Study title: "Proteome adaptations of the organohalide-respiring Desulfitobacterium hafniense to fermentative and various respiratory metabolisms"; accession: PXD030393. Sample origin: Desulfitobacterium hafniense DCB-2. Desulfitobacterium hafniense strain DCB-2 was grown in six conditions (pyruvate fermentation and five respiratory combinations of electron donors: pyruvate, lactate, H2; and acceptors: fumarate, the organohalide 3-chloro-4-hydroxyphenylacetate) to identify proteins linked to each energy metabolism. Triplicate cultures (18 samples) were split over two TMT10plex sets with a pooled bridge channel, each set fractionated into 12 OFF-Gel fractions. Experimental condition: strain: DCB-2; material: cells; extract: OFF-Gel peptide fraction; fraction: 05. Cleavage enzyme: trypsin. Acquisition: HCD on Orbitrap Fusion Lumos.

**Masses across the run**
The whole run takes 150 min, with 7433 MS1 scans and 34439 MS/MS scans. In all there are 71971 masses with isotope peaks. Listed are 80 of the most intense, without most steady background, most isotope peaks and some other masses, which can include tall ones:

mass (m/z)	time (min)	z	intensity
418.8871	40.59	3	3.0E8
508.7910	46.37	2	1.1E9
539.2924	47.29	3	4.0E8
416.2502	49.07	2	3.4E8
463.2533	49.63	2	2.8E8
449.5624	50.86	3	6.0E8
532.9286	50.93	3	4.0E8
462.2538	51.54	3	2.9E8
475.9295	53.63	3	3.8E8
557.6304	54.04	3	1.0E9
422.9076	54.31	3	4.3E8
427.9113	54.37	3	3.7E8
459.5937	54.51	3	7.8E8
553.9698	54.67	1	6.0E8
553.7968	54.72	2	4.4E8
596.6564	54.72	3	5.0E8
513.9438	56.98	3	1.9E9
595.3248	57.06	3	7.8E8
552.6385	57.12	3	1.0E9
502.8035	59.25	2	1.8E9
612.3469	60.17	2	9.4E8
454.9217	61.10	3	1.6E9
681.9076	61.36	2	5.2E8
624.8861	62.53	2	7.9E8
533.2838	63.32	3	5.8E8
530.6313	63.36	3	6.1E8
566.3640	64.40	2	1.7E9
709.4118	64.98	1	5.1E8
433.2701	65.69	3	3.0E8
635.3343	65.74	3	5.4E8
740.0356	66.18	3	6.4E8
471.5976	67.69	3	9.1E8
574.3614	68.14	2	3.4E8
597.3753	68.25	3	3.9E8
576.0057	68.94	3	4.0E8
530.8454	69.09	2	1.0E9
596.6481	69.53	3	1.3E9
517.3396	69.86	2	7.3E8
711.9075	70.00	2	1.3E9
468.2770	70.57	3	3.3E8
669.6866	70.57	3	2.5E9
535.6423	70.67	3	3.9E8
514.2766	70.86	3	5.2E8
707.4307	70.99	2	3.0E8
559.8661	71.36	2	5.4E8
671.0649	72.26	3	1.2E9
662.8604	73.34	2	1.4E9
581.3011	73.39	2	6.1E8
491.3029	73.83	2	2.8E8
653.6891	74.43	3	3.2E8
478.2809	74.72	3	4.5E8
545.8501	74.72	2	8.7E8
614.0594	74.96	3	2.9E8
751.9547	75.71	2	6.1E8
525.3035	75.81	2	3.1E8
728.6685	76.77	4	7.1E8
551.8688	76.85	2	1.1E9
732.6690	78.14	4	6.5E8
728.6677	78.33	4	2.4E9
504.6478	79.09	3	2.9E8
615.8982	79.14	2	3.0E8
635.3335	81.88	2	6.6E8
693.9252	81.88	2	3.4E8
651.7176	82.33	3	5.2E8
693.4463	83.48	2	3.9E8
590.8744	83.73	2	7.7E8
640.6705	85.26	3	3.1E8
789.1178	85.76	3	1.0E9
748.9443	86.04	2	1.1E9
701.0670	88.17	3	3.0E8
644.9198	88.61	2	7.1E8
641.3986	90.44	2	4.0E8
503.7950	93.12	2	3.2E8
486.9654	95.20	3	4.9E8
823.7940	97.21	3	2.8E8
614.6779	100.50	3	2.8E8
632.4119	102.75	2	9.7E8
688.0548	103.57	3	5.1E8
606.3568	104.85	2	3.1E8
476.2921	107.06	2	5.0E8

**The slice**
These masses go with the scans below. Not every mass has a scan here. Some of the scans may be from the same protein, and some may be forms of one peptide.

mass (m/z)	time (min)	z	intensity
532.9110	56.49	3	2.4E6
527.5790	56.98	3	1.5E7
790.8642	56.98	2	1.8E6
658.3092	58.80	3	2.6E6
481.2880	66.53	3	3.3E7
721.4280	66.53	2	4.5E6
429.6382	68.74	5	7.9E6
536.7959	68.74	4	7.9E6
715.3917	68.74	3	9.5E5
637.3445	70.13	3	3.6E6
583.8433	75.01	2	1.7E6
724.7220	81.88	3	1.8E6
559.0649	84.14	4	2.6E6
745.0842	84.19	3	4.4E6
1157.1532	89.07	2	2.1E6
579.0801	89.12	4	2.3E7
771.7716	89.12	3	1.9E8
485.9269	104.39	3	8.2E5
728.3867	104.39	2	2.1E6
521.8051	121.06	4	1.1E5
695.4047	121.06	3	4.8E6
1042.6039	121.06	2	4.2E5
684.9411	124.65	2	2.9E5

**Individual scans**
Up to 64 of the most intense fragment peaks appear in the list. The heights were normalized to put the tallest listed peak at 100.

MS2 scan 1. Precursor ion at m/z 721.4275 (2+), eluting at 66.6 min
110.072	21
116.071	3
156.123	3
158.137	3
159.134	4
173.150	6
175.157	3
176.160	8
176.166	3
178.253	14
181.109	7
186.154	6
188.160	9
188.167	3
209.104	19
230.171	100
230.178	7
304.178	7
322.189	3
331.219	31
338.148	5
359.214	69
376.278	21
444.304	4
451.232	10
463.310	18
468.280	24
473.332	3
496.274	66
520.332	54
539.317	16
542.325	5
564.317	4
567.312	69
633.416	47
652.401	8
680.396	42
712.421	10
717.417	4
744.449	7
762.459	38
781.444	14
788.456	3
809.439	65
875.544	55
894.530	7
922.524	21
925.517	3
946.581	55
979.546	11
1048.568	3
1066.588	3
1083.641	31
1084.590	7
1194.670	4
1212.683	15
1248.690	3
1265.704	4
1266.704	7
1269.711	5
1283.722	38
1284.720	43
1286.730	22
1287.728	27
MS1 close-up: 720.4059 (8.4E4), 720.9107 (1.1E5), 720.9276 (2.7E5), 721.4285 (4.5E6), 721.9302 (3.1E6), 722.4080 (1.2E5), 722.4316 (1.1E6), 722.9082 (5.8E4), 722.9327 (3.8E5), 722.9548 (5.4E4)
Putative IDs:
1. [TMT6plex]-EHALELGSK[TMT6plex] (confidence 99%)
Fragment assignments: 230.171 = intact tag | 359.214 = b1 | 567.312 = b3 | 496.274 = b2 | 809.439 = b5 | 946.581 = y7 | 875.544 = y6 | 520.332 = y3 | 633.416 = y4 | 680.396 = b4 | 762.459 = y5 | 331.219 = a1 | 1083.641 = y8 | 468.280 = a2 | 376.278 = y1 | 922.524 = b6 | 110.072 = Imm-H | 209.104 = int(HA) | 463.310 = y2 | 539.317 = a3 | 781.444 = a5 | 979.546 = b7 | 712.421 = prec-H2O²⁺ | 451.232 = int(HALE) | 652.401 = a4 | 744.449 = y5-H2O | 181.109 = int(HA-CO) | 894.530 = a6 | 542.325 = y8²⁺ | 322.189 = int(HAL) | 1048.568 = b8-H2O | 1066.588 = b8

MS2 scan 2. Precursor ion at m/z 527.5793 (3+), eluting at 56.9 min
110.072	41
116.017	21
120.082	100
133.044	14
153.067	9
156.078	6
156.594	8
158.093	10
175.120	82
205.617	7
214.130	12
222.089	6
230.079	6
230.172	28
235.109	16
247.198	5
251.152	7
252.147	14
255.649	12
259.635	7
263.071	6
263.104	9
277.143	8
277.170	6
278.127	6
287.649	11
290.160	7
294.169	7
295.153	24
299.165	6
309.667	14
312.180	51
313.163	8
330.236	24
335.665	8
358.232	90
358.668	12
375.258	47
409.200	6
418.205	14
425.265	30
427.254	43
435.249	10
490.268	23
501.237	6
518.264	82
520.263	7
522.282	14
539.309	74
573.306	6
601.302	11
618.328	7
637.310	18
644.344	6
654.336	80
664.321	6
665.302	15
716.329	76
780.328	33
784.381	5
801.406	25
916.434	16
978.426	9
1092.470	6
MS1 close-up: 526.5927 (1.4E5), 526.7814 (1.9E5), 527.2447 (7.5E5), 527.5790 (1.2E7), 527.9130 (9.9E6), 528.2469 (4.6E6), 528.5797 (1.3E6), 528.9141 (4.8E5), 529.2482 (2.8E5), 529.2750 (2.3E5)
Putative IDs:
1. [TMT6plex]-QC[Carbamidomethyl]M[Oxidation]DFDNLHR (confidence 99%)
Fragment assignments: 120.082 = Imm-F | 358.232 = b1 | 175.120 = y1 | 518.264 = b2 | 654.336 = y5 | 716.329 = b4-CH4SO | 539.309 = y4 | 312.180 = y2 | 110.072 = Imm-H | 780.328 = b4 | 425.265 = y3 | 230.172 = intact tag | 801.406 = y6 | 330.236 = a1 | 295.153 = y2-NH3 | 490.268 = a2 | 637.310 = a3 | 235.109 = int(DF-CO) | 916.434 = y7 | 665.302 = b3 | 522.282 = y4-NH3 | 133.044 = Imm-C(cam) | 601.302 = b3-CH4SO | 158.093 = y1-NH3 | 978.426 = b6-CH4SO | 263.104 = int(DF) | 156.594 = y2²⁺ | 251.152 = int(LH) | 294.169 = y2-H2O | 230.079 = int(DN) | 501.237 = b2-NH3 | 1092.470 = b7-CH4SO | 263.071 = int(M[Oxidation]D) | 784.381 = y6-NH3

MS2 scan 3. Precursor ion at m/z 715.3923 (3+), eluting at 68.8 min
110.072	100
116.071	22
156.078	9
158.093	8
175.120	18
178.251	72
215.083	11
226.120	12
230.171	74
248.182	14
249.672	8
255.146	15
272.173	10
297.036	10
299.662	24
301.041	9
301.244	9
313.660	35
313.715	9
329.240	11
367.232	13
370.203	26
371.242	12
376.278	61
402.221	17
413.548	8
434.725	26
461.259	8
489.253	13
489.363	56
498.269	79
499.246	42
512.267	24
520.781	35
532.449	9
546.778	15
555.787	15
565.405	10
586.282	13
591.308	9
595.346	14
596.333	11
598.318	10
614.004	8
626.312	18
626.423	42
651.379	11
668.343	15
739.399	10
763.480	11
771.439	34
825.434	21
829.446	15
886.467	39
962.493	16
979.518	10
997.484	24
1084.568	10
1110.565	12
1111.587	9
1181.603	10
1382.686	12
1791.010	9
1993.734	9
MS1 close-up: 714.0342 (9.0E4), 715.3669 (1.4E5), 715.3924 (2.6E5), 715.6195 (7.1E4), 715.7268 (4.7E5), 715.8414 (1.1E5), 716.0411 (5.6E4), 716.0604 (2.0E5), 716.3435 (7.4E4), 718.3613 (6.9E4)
Putative IDs:
1. [TMT6plex]-GDSHLEEIAAEHHLK[TMT6plex] (confidence 99%)
Fragment assignments: 110.072 = Imm-H | 230.171 = intact tag | 376.278 = y1 | 489.363 = y2 | 499.246 = b7²⁺ | 626.423 = y3 | 313.660 = b4²⁺ | 434.725 = b6²⁺ | 370.203 = b5²⁺ | 997.484 = b7 | 626.312 = b4 | 402.221 = b2 | 555.787 = b8²⁺ | 546.778 = b8-H2O²⁺ | 489.253 = b3 | 1110.565 = b8 | 763.480 = y4 | 1181.603 = b9 | 598.318 = a4 | 739.399 = b5 | 313.715 = y3²⁺ | 591.308 = b9²⁺ | 461.259 = a3

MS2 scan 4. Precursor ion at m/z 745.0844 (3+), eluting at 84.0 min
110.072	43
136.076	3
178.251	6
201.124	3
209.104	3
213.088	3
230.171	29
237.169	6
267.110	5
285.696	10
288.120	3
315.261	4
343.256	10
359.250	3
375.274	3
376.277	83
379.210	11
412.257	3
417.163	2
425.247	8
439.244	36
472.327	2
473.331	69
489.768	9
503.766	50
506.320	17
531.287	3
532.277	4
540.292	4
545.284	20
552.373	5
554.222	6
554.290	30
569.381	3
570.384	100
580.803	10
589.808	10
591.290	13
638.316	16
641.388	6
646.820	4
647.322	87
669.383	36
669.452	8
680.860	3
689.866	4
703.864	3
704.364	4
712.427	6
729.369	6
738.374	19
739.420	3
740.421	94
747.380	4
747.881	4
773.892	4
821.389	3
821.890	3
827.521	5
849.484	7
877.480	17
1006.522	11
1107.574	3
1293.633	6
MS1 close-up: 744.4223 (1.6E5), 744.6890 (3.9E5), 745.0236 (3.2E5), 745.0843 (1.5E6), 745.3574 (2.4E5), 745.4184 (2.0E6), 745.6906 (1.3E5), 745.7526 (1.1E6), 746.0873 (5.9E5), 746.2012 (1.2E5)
Putative IDs:
1. [TMT6plex]-LYYAHETADISAVPPK[TMT6plex] (confidence 99%)
Fragment assignments: 570.384 = y3 | 740.421 = b4 | 647.322 = b9²⁺ | 376.277 = y1 | 473.331 = y2 | 503.766 = b6²⁺ | 110.072 = Imm-H | 439.244 = b5²⁺ | 669.383 = b3 | 554.290 = b7²⁺ | 230.171 = intact tag | 545.284 = b7-H2O²⁺ | 738.374 = b11-H2O²⁺ | 877.480 = b5 | 506.320 = b2 | 638.316 = b9-H2O²⁺ | 1006.522 = b6 | 580.803 = b8-H2O²⁺ | 343.256 = b1 | 589.808 = b8²⁺ | 285.696 = y3²⁺ | 669.452 = y4 | 849.484 = a5 | 712.427 = a4 | 1293.633 = b9 | 641.388 = a3 | 237.169 = y2²⁺ | 552.373 = y3-H2O | 267.110 = int(HE) | 827.521 = y6 | 747.881 = b11²⁺+i | 747.380 = b11²⁺ | 773.892 = b12-H2O²⁺ | 704.364 = b10²⁺+i | 315.261 = a1 | 201.124 = int(IS) | 136.076 = Imm-Y | 209.104 = int(AH) | 359.250 = y1-NH3 | 703.864 = b10²⁺ | 288.120 = int(TAD) | 1107.574 = b7 | 417.163 = int(ETAD)

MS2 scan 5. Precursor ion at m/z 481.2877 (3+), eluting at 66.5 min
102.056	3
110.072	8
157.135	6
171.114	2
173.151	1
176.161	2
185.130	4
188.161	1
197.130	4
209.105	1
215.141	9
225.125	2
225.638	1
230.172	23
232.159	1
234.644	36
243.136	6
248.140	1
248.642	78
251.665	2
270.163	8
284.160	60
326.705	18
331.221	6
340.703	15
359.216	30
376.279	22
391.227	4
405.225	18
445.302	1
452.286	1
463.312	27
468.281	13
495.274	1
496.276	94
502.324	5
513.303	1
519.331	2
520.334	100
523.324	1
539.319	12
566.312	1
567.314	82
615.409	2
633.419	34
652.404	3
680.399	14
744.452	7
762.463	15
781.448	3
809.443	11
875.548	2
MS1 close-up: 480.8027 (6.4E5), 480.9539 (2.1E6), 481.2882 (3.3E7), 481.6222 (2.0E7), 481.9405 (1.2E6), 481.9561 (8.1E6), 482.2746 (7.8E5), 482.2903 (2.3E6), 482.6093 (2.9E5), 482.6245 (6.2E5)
Same neutral mass as scan 1, in a different charge state and at about the same time. The peaks in common include that scan's b4, b5, y1, y2, y3, y4, y5 and y6.
Putative IDs:
1. [TMT6plex]-EHALELGSK[TMT6plex] (confidence 99%)
Fragment assignments: 520.334 = y3 | 496.276 = b2 | 567.314 = b3 | 248.642 = b2²⁺ | 284.160 = b3²⁺ | 633.419 = y4 | 359.216 = b1 | 463.312 = y2 | 230.172 = intact tag | 376.279 = y1 | 405.225 = b5²⁺ | 340.703 = b4²⁺ | 762.463 = y5 | 680.399 = b4 | 468.281 = a2 | 539.319 = a3 | 809.443 = b5 | 215.141 = int(LE-CO) | 110.072 = Imm-H | 744.452 = y5-H2O | 243.136 = int(LE) | 331.221 = a1 | 157.135 = int(AL-CO) | 502.324 = y3-H2O | 185.130 = int(AL) | 781.448 = a5 | 652.404 = a4 | 102.056 = Imm-E | 225.125 = int(LE-H2O) | 875.548 = y6 | 171.114 = int(LG) | 251.665 = y3-H2O²⁺ | 615.409 = y4-H2O | 232.159 = y2²⁺ | 209.105 = int(HA) | 445.302 = y2-H2O

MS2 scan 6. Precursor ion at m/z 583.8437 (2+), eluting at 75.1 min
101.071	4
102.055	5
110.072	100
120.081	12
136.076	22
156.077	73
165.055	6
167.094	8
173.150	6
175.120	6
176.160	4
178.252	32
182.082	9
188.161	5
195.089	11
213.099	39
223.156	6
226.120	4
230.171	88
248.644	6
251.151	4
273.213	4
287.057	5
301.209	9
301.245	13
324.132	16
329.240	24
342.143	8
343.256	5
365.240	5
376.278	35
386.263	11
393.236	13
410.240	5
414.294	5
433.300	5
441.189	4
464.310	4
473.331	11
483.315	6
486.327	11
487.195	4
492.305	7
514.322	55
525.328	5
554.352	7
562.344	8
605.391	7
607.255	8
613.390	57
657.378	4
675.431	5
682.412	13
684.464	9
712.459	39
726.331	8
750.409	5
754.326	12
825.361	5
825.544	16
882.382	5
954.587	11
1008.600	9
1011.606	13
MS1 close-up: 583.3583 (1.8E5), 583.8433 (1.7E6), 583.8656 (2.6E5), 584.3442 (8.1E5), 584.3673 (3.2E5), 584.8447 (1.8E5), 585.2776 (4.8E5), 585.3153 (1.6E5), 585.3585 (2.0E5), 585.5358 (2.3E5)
Putative IDs:
1. [TMT6plex]-VGQVVLEGH (confidence 99%)
Fragment assignments: 110.072 = Imm-H | 230.171 = intact tag | 156.077 = y1 | 613.390 = b4 | 514.322 = b3 | 712.459 = b5 | 213.099 = y2 | 329.240 = b1 | 324.132 = y3-H2O | 825.544 = b6 | 301.245 = a1 | 1011.606 = b8 | 954.587 = b7 | 195.089 = y2-H2O | 386.263 = b2 | 486.327 = a3 | 684.464 = a5 | 342.143 = y3 | 102.055 = Imm-E | 101.071 = Imm-Q

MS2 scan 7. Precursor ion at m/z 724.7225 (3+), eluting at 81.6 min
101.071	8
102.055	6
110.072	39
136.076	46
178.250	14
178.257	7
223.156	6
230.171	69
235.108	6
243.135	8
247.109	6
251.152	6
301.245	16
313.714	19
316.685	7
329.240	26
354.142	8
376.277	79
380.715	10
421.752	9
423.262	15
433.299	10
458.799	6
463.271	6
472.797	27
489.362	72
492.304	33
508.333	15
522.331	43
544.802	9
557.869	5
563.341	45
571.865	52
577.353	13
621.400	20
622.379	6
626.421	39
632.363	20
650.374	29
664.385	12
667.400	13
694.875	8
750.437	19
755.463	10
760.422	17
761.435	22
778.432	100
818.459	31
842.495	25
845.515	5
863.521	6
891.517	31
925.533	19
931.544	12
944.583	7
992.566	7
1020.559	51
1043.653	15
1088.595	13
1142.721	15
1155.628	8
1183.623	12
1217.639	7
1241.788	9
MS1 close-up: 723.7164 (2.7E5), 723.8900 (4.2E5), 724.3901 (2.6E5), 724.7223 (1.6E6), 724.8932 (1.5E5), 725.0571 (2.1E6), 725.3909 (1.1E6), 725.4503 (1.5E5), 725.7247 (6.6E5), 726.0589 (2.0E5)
Putative IDs:
1. [TMT6plex]-VYASQIEYM[Oxidation]SEHLK[TMT6plex] (confidence 99%)
Fragment assignments: 778.432 = b5 | 376.277 = y1 | 489.362 = y2 | 230.171 = intact tag | 1020.559 = b7 | 136.076 = Imm-Y | 563.341 = b3 | 626.421 = y3 | 110.072 = Imm-H | 492.304 = b2 | 891.517 = b6 | 650.374 = b4 | 329.240 = b1 | 842.495 = y5 | 632.363 = b4-H2O | 313.714 = y3²⁺ | 925.533 = y6-CH4SO | 750.437 = a5 | 760.422 = b5-H2O | 301.245 = a1 | 1088.595 = y7-CH4SO | 1183.623 = b8 | 755.463 = y4 | 421.752 = y5²⁺ | 243.135 = int(IE) | 354.142 = int(SEH) | 101.071 = Imm-Q | 1155.628 = a8 | 1217.639 = y8-CH4SO | 992.566 = a7 | 102.055 = Imm-E | 223.156 = int(HL-CO) | 235.108 = int(YA) | 622.379 = a4 | 251.152 = int(HL) | 863.521 = a6

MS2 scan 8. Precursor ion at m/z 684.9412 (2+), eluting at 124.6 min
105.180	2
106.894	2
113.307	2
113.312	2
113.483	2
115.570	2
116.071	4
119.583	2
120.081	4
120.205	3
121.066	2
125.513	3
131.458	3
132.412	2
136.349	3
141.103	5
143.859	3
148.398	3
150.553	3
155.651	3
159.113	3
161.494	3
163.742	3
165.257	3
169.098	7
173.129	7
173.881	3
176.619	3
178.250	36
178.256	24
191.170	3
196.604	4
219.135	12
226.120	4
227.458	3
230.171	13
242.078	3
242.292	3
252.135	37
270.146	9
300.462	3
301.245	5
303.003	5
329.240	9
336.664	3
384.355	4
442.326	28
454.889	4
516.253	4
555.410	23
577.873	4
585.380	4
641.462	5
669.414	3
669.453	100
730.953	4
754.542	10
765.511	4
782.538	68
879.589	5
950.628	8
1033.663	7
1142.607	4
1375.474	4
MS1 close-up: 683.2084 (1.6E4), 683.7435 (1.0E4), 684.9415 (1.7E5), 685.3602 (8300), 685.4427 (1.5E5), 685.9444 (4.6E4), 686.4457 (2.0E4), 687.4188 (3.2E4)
Putative IDs:
1. [TMT6plex]-VIINLPATVSL (confidence 99%)
Fragment assignments: 669.453 = b4 | 782.538 = b5 | 252.135 = int(PAT-H2O) | 442.326 = b2 | 555.410 = b3 | 230.171 = intact tag | 219.135 = y2 | 754.542 = a5 | 329.240 = b1 | 270.146 = int(PAT) | 950.628 = b7 | 1033.663 = b8-H2O | 169.098 = int(PA) | 141.103 = int(PA-CO) | 641.462 = a4 | 301.245 = a1 | 879.589 = b6 | 765.511 = b5-NH3

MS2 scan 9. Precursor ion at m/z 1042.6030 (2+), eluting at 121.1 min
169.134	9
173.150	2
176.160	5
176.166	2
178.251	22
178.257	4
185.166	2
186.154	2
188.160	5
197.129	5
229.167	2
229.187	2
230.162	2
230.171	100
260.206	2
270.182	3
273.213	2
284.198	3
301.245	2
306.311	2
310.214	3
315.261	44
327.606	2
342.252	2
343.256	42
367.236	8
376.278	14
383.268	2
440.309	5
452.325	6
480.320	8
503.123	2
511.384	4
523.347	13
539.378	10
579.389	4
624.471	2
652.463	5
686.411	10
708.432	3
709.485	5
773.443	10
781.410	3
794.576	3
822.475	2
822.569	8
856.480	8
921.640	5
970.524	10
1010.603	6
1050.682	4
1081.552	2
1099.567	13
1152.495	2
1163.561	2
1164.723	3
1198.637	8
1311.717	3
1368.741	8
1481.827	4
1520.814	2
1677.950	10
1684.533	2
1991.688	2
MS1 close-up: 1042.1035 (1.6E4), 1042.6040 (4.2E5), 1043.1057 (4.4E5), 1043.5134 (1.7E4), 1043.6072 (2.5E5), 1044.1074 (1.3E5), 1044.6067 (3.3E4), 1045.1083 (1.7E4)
Putative IDs:
1. [TMT6plex]-IPVLGLVENM[Oxidation]SYFK[TMT6plex] (confidence 99%)
Fragment assignments: 230.171 = intact tag | 315.261 = a1 | 343.256 = b1 | 376.278 = y1 | 523.347 = y2 | 1099.567 = y7-CH4SO | 970.524 = y6-CH4SO | 686.411 = y3 | 1677.950 = y13-CH4SO | 539.378 = b3 | 773.443 = y4 | 822.569 = b6 | 1368.741 = y10-CH4SO | 856.480 = y5-CH4SO | 367.236 = int(PVLG) | 1198.637 = y8-CH4SO | 480.320 = int(PVLGL) | 1010.603 = prec-CH4SO²⁺ | 652.463 = b4 | 921.640 = b7 | 709.485 = b5 | 440.309 = b2 | 579.389 = int(PVLGLV) | 1050.682 = b8 | 1481.827 = y11-CH4SO | 511.384 = a3 | 1164.723 = b9 | 284.198 = int(LGL) | 1311.717 = y9-CH4SO | 310.214 = int(PVL) | 270.182 = int(VLG) | 794.576 = a6 | 624.471 = a4 | 383.268 = int(VLGL) | 1163.561 = y7

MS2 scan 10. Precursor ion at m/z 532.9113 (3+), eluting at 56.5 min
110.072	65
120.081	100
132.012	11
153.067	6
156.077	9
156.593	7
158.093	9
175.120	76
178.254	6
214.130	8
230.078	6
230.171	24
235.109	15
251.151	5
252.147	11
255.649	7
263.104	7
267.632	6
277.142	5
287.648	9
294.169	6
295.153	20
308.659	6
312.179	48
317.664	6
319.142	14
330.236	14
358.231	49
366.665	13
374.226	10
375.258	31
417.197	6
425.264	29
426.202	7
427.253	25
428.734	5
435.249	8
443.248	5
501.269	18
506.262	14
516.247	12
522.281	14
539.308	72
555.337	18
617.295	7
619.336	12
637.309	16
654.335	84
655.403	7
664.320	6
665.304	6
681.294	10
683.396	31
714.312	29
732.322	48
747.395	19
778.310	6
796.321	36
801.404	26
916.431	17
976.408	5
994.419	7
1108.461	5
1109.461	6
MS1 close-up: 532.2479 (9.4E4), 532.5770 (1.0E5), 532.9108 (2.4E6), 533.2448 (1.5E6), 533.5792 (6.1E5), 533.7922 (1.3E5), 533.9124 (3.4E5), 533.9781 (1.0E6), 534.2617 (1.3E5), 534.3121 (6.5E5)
Relative to scan 2, the neutral mass is about 16.00 Da heavier. Recurring here: that scan's y1, y2, y2²⁺, y3, y4, y5, y6 and y7. Moved by the same mass: that scan's b3 to 681.294, b4 to 796.321.
Putative IDs:
1. [TMT6plex]-QC[Carbamidomethyl]M[Dioxidation]DFDNLHR (confidence 90%)
Fragment assignments: 120.081 = Imm-F | 654.335 = y5 | 175.120 = y1 | 539.308 = y4 | 110.072 = Imm-H | 358.231 = b1 | 312.179 = y2 | 796.321 = b4 | 425.264 = y3 | 801.404 = y6 | 230.171 = intact tag | 295.153 = y2-NH3 | 916.431 = y7 | 637.309 = y5-NH3 | 235.109 = int(DF-CO) | 522.281 = y4-NH3 | 330.236 = a1 | 681.294 = b3 | 158.093 = y1-NH3 | 263.104 = int(DF) | 156.593 = y2²⁺ | 778.310 = b4-H2O | 294.169 = y2-H2O | 230.078 = int(DN) | 251.151 = int(LH)

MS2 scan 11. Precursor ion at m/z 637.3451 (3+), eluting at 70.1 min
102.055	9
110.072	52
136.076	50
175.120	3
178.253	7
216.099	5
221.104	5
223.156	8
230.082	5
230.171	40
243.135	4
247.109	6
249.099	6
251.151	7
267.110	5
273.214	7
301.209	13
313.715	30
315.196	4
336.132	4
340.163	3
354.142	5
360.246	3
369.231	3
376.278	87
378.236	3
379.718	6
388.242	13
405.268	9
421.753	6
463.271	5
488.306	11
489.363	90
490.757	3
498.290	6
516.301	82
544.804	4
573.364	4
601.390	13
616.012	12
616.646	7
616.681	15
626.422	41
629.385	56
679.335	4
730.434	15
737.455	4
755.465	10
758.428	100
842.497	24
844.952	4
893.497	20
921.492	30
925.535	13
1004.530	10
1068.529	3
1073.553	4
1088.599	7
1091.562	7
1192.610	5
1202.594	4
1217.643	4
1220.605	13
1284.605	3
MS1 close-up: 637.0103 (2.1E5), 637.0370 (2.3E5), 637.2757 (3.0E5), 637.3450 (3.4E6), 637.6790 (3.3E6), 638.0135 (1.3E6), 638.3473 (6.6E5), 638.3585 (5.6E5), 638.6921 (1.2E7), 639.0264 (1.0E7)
Compared with scan 7, the neutral mass is about 262.13 Da lighter. Shared peaks include that scan's y1, y2, y3, y3²⁺, y4, y5 and y5²⁺. Shifted by that mass: scan 7's b3 to 301.209 (b1 here), b4 to 388.242 (b2 here), b5 to 516.301 (b3 here), b6 to 629.385 (b4 here), b7 to 758.428 (b5 here).
Putative IDs:
1. [TMT6plex]-ASQIEYM[Oxidation]SEHLK[TMT6plex] (confidence 99%)
Fragment assignments: 758.428 = b5 | 489.363 = y2 | 376.278 = y1 | 516.301 = b3 | 629.385 = b4 | 110.072 = Imm-H | 136.076 = Imm-Y | 626.422 = y3 | 230.171 = intact tag | 313.715 = y3²⁺ | 921.492 = b6 | 842.497 = y5 | 893.497 = a6 | 730.434 = a5 | 388.242 = b2 | 601.390 = a4 | 925.535 = y6-CH4SO | 301.209 = b1 | 1220.605 = b9-CH4SO | 616.012 = prec-CH4SO³⁺ | 488.306 = a3 | 755.465 = y4 | 1004.530 = b7-CH4SO | 102.055 = Imm-E | 223.156 = int(HL-CO) | 273.214 = a1 | 1088.599 = y7-CH4SO | 251.151 = int(HL) | 1091.562 = b8-CH4SO | 421.753 = y5²⁺ | 249.099 = int(EH-H2O) | 498.290 = b3-H2O | 354.142 = int(SEH) | 216.099 = int(SQ) | 267.110 = int(EH) | 737.455 = y4-H2O | 243.135 = int(IE) | 1217.643 = y8-CH4SO | 336.132 = int(SEH-H2O) | 369.231 = y4-H2O²⁺ | 360.246 = a2 | 378.236 = y4²⁺ | 1068.529 = b7 | 1284.605 = b9

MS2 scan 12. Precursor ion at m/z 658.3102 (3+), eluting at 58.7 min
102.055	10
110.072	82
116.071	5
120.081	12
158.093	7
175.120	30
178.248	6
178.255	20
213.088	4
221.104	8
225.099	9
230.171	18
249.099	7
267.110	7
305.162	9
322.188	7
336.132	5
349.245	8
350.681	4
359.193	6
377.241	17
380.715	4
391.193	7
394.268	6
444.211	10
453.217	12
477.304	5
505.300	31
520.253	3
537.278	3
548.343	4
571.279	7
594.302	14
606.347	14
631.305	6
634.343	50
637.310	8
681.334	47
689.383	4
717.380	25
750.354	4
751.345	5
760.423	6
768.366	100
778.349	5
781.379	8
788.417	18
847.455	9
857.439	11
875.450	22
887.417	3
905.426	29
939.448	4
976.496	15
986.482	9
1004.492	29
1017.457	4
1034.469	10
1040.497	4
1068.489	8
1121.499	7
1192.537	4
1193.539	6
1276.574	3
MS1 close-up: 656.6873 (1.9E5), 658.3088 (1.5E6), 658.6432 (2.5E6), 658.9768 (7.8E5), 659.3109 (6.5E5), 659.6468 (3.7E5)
Putative IDs:
1. [TMT6plex]-FQEM[Oxidation]ASEHSSGNTFR (confidence 99%)
Fragment assignments: 768.366 = y7 | 110.072 = Imm-H | 634.343 = b3 | 681.334 = y6 | 505.300 = b2 | 175.120 = y1 | 905.426 = y8 | 1004.492 = b7-CH4SO | 717.380 = b4-CH4SO | 875.450 = b6-CH4SO | 230.171 = intact tag | 788.417 = b5-CH4SO | 377.241 = b1 | 606.347 = a3 | 594.302 = y5 | 120.081 = Imm-F | 453.217 = y8²⁺ | 102.055 = Imm-E | 1034.469 = y9 | 444.211 = y8-H2O²⁺ | 225.099 = int(HS) | 305.162 = y2-NH3 | 349.245 = a1 | 1068.489 = b7 | 781.379 = b4 | 158.093 = y1-NH3 | 267.110 = int(EH) | 1121.499 = y10 | 322.188 = y2 | 249.099 = int(EH-H2O) | 1193.539 = y11+i | 751.345 = y7-NH3 | 477.304 = a2 | 1192.537 = y11 | 1040.497 = a7 | 750.354 = y7-H2O | 939.448 = b6 | 520.253 = y4-NH3 | 537.278 = y4 | 887.417 = y8-H2O

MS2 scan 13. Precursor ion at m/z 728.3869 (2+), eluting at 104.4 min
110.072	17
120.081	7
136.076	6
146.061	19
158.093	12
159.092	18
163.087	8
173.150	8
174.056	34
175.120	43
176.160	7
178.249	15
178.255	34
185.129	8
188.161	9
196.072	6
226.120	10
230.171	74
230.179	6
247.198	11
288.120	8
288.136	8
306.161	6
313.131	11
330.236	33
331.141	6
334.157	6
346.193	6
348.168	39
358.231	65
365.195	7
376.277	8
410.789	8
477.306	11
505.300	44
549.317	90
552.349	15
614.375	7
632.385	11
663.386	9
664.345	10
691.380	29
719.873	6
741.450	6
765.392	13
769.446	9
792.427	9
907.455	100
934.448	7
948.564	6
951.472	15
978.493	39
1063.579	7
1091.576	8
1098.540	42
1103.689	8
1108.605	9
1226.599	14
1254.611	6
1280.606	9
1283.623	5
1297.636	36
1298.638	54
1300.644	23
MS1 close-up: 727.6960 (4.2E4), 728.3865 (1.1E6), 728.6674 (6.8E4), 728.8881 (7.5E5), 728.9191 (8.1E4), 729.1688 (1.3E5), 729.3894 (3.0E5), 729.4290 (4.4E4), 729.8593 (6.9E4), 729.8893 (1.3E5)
Putative IDs:
1. [TMT6plex]-QFWTDAIW[Trp->Kynurenin]R (confidence 90%)
Fragment assignments: 907.455 = b5 | 549.317 = y4 | 230.171 = intact tag | 358.231 = b1 | 505.300 = b2 | 175.120 = y1 | 1098.540 = y8 | 978.493 = b6 | 348.168 = y2-NH3 | 330.236 = a1 | 691.380 = b3 | 159.092 = Imm-W | 951.472 = y7 | 765.392 = y6 | 158.093 = y1-NH3 | 477.306 = a2 | 664.345 = y5 | 792.427 = b4 | 663.386 = a3 | 1091.576 = b7 | 288.136 = int(WT) | 288.120 = int(TDA) | 185.129 = int(AI) | 365.195 = y2 | 1063.579 = a7 | 934.448 = y7-NH3 | 120.081 = Imm-F | 334.157 = int(FW) | 306.161 = int(FW-CO) | 719.873 = prec-NH3²⁺

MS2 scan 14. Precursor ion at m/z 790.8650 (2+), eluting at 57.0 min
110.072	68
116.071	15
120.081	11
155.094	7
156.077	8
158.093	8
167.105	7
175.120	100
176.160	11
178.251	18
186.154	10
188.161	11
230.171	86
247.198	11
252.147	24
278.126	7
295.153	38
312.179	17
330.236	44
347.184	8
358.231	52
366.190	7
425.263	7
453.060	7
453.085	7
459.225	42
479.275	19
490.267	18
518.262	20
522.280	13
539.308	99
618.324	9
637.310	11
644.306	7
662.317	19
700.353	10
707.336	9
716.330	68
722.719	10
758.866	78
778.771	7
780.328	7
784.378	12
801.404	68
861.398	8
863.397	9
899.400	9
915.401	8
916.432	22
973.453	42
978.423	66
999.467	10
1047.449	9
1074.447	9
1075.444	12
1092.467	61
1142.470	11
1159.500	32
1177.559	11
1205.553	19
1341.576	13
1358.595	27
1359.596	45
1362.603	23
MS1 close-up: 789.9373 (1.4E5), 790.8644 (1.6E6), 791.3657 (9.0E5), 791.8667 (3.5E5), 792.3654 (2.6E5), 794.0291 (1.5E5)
The same neutral mass as scan 2, at another charge and at about the same time. Recurring here: that scan's b2, b4, y1, y2, y3, y4, y6 and y7.
Putative IDs:
1. [TMT6plex]-QC[Carbamidomethyl]M[Oxidation]DFDNLHR (confidence 99%)
Fragment assignments: 175.120 = y1 | 539.308 = y4 | 230.171 = intact tag | 758.866 = prec-CH4SO²⁺ | 716.330 = b4-CH4SO | 801.404 = y6 | 110.072 = Imm-H | 978.423 = b6-CH4SO | 1092.467 = b7-CH4SO | 358.231 = b1 | 330.236 = a1 | 295.153 = y2-NH3 | 1159.500 = y9-CH4SO | 916.432 = y7 | 518.262 = b2 | 1205.553 = b8-CH4SO | 490.267 = a2 | 312.179 = y2 | 522.280 = y4-NH3 | 784.378 = y6-NH3 | 120.081 = Imm-F | 999.467 = y8-CH4SO | 863.397 = b5-CH4SO | 899.400 = y7-NH3 | 158.093 = y1-NH3 | 425.263 = y3 | 780.328 = b4

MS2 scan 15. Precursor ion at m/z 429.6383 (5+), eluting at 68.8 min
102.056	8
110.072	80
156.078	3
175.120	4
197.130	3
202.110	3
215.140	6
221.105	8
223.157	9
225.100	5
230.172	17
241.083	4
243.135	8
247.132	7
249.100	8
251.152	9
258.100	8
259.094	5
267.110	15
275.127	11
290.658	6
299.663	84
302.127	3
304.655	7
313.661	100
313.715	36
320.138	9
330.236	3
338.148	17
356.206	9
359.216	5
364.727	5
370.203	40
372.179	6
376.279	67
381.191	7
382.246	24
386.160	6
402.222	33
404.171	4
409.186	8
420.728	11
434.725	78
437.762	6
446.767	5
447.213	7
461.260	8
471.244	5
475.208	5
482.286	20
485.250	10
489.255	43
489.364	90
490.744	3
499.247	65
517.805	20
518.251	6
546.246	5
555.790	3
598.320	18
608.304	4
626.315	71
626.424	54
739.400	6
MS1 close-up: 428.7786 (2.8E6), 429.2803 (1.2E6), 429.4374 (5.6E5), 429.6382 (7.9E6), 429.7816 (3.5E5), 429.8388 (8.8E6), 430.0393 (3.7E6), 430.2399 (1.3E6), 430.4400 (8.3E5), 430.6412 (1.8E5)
Same neutral mass as scan 3, at another charge and at about the same time. Shared peaks include scan 3's b5²⁺, b6²⁺, b7²⁺, b8²⁺, y1, y2, y3 and y3²⁺.
Putative IDs:
1. [TMT6plex]-GDSHLEEIAAEHHLK[TMT6plex] (confidence 99%)
Fragment assignments: 313.661 = b4²⁺ | 489.364 = y2 | 110.072 = Imm-H | 434.725 = b6²⁺ | 626.315 = b4 | 376.279 = y1 | 499.247 = b7²⁺ | 626.424 = y3 | 489.255 = b3 | 370.203 = b5²⁺ | 313.715 = y3²⁺ | 402.222 = b2 | 382.246 = y4²⁺ | 517.805 = y7²⁺ | 482.286 = y6²⁺ | 598.320 = a4 | 230.172 = intact tag | 338.148 = int(AEH) | 267.110 = int(EH) | 275.127 = int(HH) | 320.138 = int(AEH-H2O) | 223.157 = int(HL-CO) | 251.152 = int(HL) | 243.135 = int(LE) | 249.100 = int(EH-H2O) | 461.260 = a3 | 409.186 = int(AAEH) | 102.056 = Imm-E | 247.132 = int(HH-CO) | 304.655 = b4-H2O²⁺ | 739.400 = b5 | 437.762 = y5-H2O²⁺ | 386.160 = int(EHH-H2O) | 372.179 = int(LEE) | 215.140 = int(LE-CO) | 225.100 = int(SH) | 471.244 = b3-H2O | 259.094 = int(EE) | 475.208 = int(AEHH) | 446.767 = y5²⁺ | 404.171 = int(EHH) | 608.304 = b4-H2O | 241.083 = int(EE-H2O) | 555.790 = b8²⁺

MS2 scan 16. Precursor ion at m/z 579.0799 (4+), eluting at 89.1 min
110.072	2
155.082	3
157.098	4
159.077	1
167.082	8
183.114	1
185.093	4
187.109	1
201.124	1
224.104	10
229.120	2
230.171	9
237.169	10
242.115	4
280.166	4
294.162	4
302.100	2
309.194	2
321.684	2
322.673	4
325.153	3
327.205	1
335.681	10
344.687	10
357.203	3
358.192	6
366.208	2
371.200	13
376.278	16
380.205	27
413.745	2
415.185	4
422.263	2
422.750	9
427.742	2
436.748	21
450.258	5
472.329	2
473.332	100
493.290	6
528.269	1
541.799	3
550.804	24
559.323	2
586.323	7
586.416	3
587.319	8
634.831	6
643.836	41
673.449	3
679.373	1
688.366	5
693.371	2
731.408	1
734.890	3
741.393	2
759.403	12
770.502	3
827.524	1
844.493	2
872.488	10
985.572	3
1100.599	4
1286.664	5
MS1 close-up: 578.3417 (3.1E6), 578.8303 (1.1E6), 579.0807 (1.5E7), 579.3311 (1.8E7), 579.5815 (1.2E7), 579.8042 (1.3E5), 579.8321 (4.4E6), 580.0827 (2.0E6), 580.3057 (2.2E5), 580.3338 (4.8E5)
Putative IDs:
1. [TMT6plex]-GYHTAILDADVTGPSIPK[TMT6plex] (confidence 99%)
Fragment assignments: 473.332 = y2 | 643.836 = b10²⁺ | 380.205 = b5²⁺ | 550.804 = b8²⁺ | 436.748 = b6²⁺ | 376.278 = y1 | 371.200 = b5-H2O²⁺ | 759.403 = b5 | 344.687 = b4²⁺ | 872.488 = b6 | 335.681 = b4-H2O²⁺ | 237.169 = y2²⁺ | 224.104 = int(GPS-H2O) | 230.171 = intact tag | 587.319 = b3 | 167.082 = int(PS-H2O) | 586.323 = b9²⁺ | 493.290 = b7²⁺ | 634.831 = b10-H2O²⁺ | 688.366 = b4 | 1286.664 = b10 | 450.258 = b2 | 185.093 = int(PS) | 415.185 = int(LDAD) | 294.162 = b3²⁺ | 1100.599 = b8 | 157.098 = int(PS-CO) | 242.115 = int(GPS) | 770.502 = y5 | 541.799 = b8-H2O²⁺ | 985.572 = b7 | 673.449 = y4 | 586.416 = y3 | 155.082 = int(GP) | 734.890 = b12-H2O²⁺ | 427.742 = b6-H2O²⁺ | 229.120 = int(LD) | 422.263 = a2 | 559.323 = a3 | 693.371 = b11²⁺ | 302.100 = int(DAD) | 110.072 = Imm-H | 741.393 = b5-H2O | 844.493 = a6 | 827.524 = y6 | 731.408 = a5 | 201.124 = int(VT) | 159.077 = int(TG) | 183.114 = int(VT-H2O)

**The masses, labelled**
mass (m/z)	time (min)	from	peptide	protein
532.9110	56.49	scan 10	[TMT6plex]-QC[Carbamidomethyl]M[Dioxidation]DFDNLHR	Metal-sensitive transcriptional repressor (B8FY65)
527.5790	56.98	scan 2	[TMT6plex]-QC[Carbamidomethyl]M[Oxidation]DFDNLHR	Metal-sensitive transcriptional repressor (B8FY65)
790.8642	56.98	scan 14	[TMT6plex]-QC[Carbamidomethyl]M[Oxidation]DFDNLHR	Metal-sensitive transcriptional repressor (B8FY65)
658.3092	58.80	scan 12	[TMT6plex]-FQEM[Oxidation]ASEHSSGNTFR	Transcriptional regulator, PadR-like family (B8G072)
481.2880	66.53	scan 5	[TMT6plex]-EHALELGSK[TMT6plex]	leuA
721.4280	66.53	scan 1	[TMT6plex]-EHALELGSK[TMT6plex]	leuA
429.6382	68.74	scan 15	[TMT6plex]-GDSHLEEIAAEHHLK[TMT6plex]	Iron-sulfur cluster carrier protein (B8FRB0)
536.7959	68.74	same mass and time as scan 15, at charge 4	[TMT6plex]-GDSHLEEIAAEHHLK[TMT6plex]	Iron-sulfur cluster carrier protein (B8FRB0)
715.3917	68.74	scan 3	[TMT6plex]-GDSHLEEIAAEHHLK[TMT6plex]	Iron-sulfur cluster carrier protein (B8FRB0)
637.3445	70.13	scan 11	[TMT6plex]-ASQIEYM[Oxidation]SEHLK[TMT6plex]	leuA
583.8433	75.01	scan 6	[TMT6plex]-VGQVVLEGH	Metal-sensitive transcriptional repressor (B8FY65)
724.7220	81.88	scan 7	[TMT6plex]-VYASQIEYM[Oxidation]SEHLK[TMT6plex]	leuA
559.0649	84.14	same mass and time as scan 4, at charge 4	[TMT6plex]-LYYAHETADISAVPPK[TMT6plex]	isochorismate synthase (B8FTY7)
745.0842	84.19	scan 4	[TMT6plex]-LYYAHETADISAVPPK[TMT6plex]	isochorismate synthase (B8FTY7)
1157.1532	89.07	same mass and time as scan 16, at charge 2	[TMT6plex]-GYHTAILDADVTGPSIPK[TMT6plex]	Iron-sulfur cluster carrier protein (B8FRB0)
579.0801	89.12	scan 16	[TMT6plex]-GYHTAILDADVTGPSIPK[TMT6plex]	Iron-sulfur cluster carrier protein (B8FRB0)
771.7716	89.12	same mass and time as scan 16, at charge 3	[TMT6plex]-GYHTAILDADVTGPSIPK[TMT6plex]	Iron-sulfur cluster carrier protein (B8FRB0)
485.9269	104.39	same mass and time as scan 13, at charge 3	[TMT6plex]-QFWTDAIW[Trp->Kynurenin]R	Iron-sulfur cluster carrier protein (B8FRB0)
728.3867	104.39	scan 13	[TMT6plex]-QFWTDAIW[Trp->Kynurenin]R	Iron-sulfur cluster carrier protein (B8FRB0)
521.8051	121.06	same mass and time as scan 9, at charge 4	[TMT6plex]-IPVLGLVENM[Oxidation]SYFK[TMT6plex]	Iron-sulfur cluster carrier protein (B8FRB0)
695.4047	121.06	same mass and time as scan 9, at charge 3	[TMT6plex]-IPVLGLVENM[Oxidation]SYFK[TMT6plex]	Iron-sulfur cluster carrier protein (B8FRB0)
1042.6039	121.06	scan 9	[TMT6plex]-IPVLGLVENM[Oxidation]SYFK[TMT6plex]	Iron-sulfur cluster carrier protein (B8FRB0)
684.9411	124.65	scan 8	[TMT6plex]-VIINLPATVSL	leuA

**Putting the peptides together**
- Scans 1, 5, 7, 8 and 11: 4 peptides of 2-isopropylmalate synthase (leuA, Q24PE3). These scans cover residues 205-215, 220-233 and 501-509 of its 557 residues.
- Scans 2, 6, 10 and 14: 2 peptides of Metal-sensitive transcriptional repressor (Dhaf_0101, B8FY65). These scans cover residues 3-12 and 51-59 of its 91 residues.
- Scans 3, 9, 13, 15 and 16: 4 peptides of Iron-sulfur cluster carrier protein (Dhaf_1985, B8FRB0). These scans cover residues 66-83, 136-144, 199-212 and 224-238 of its 282 residues.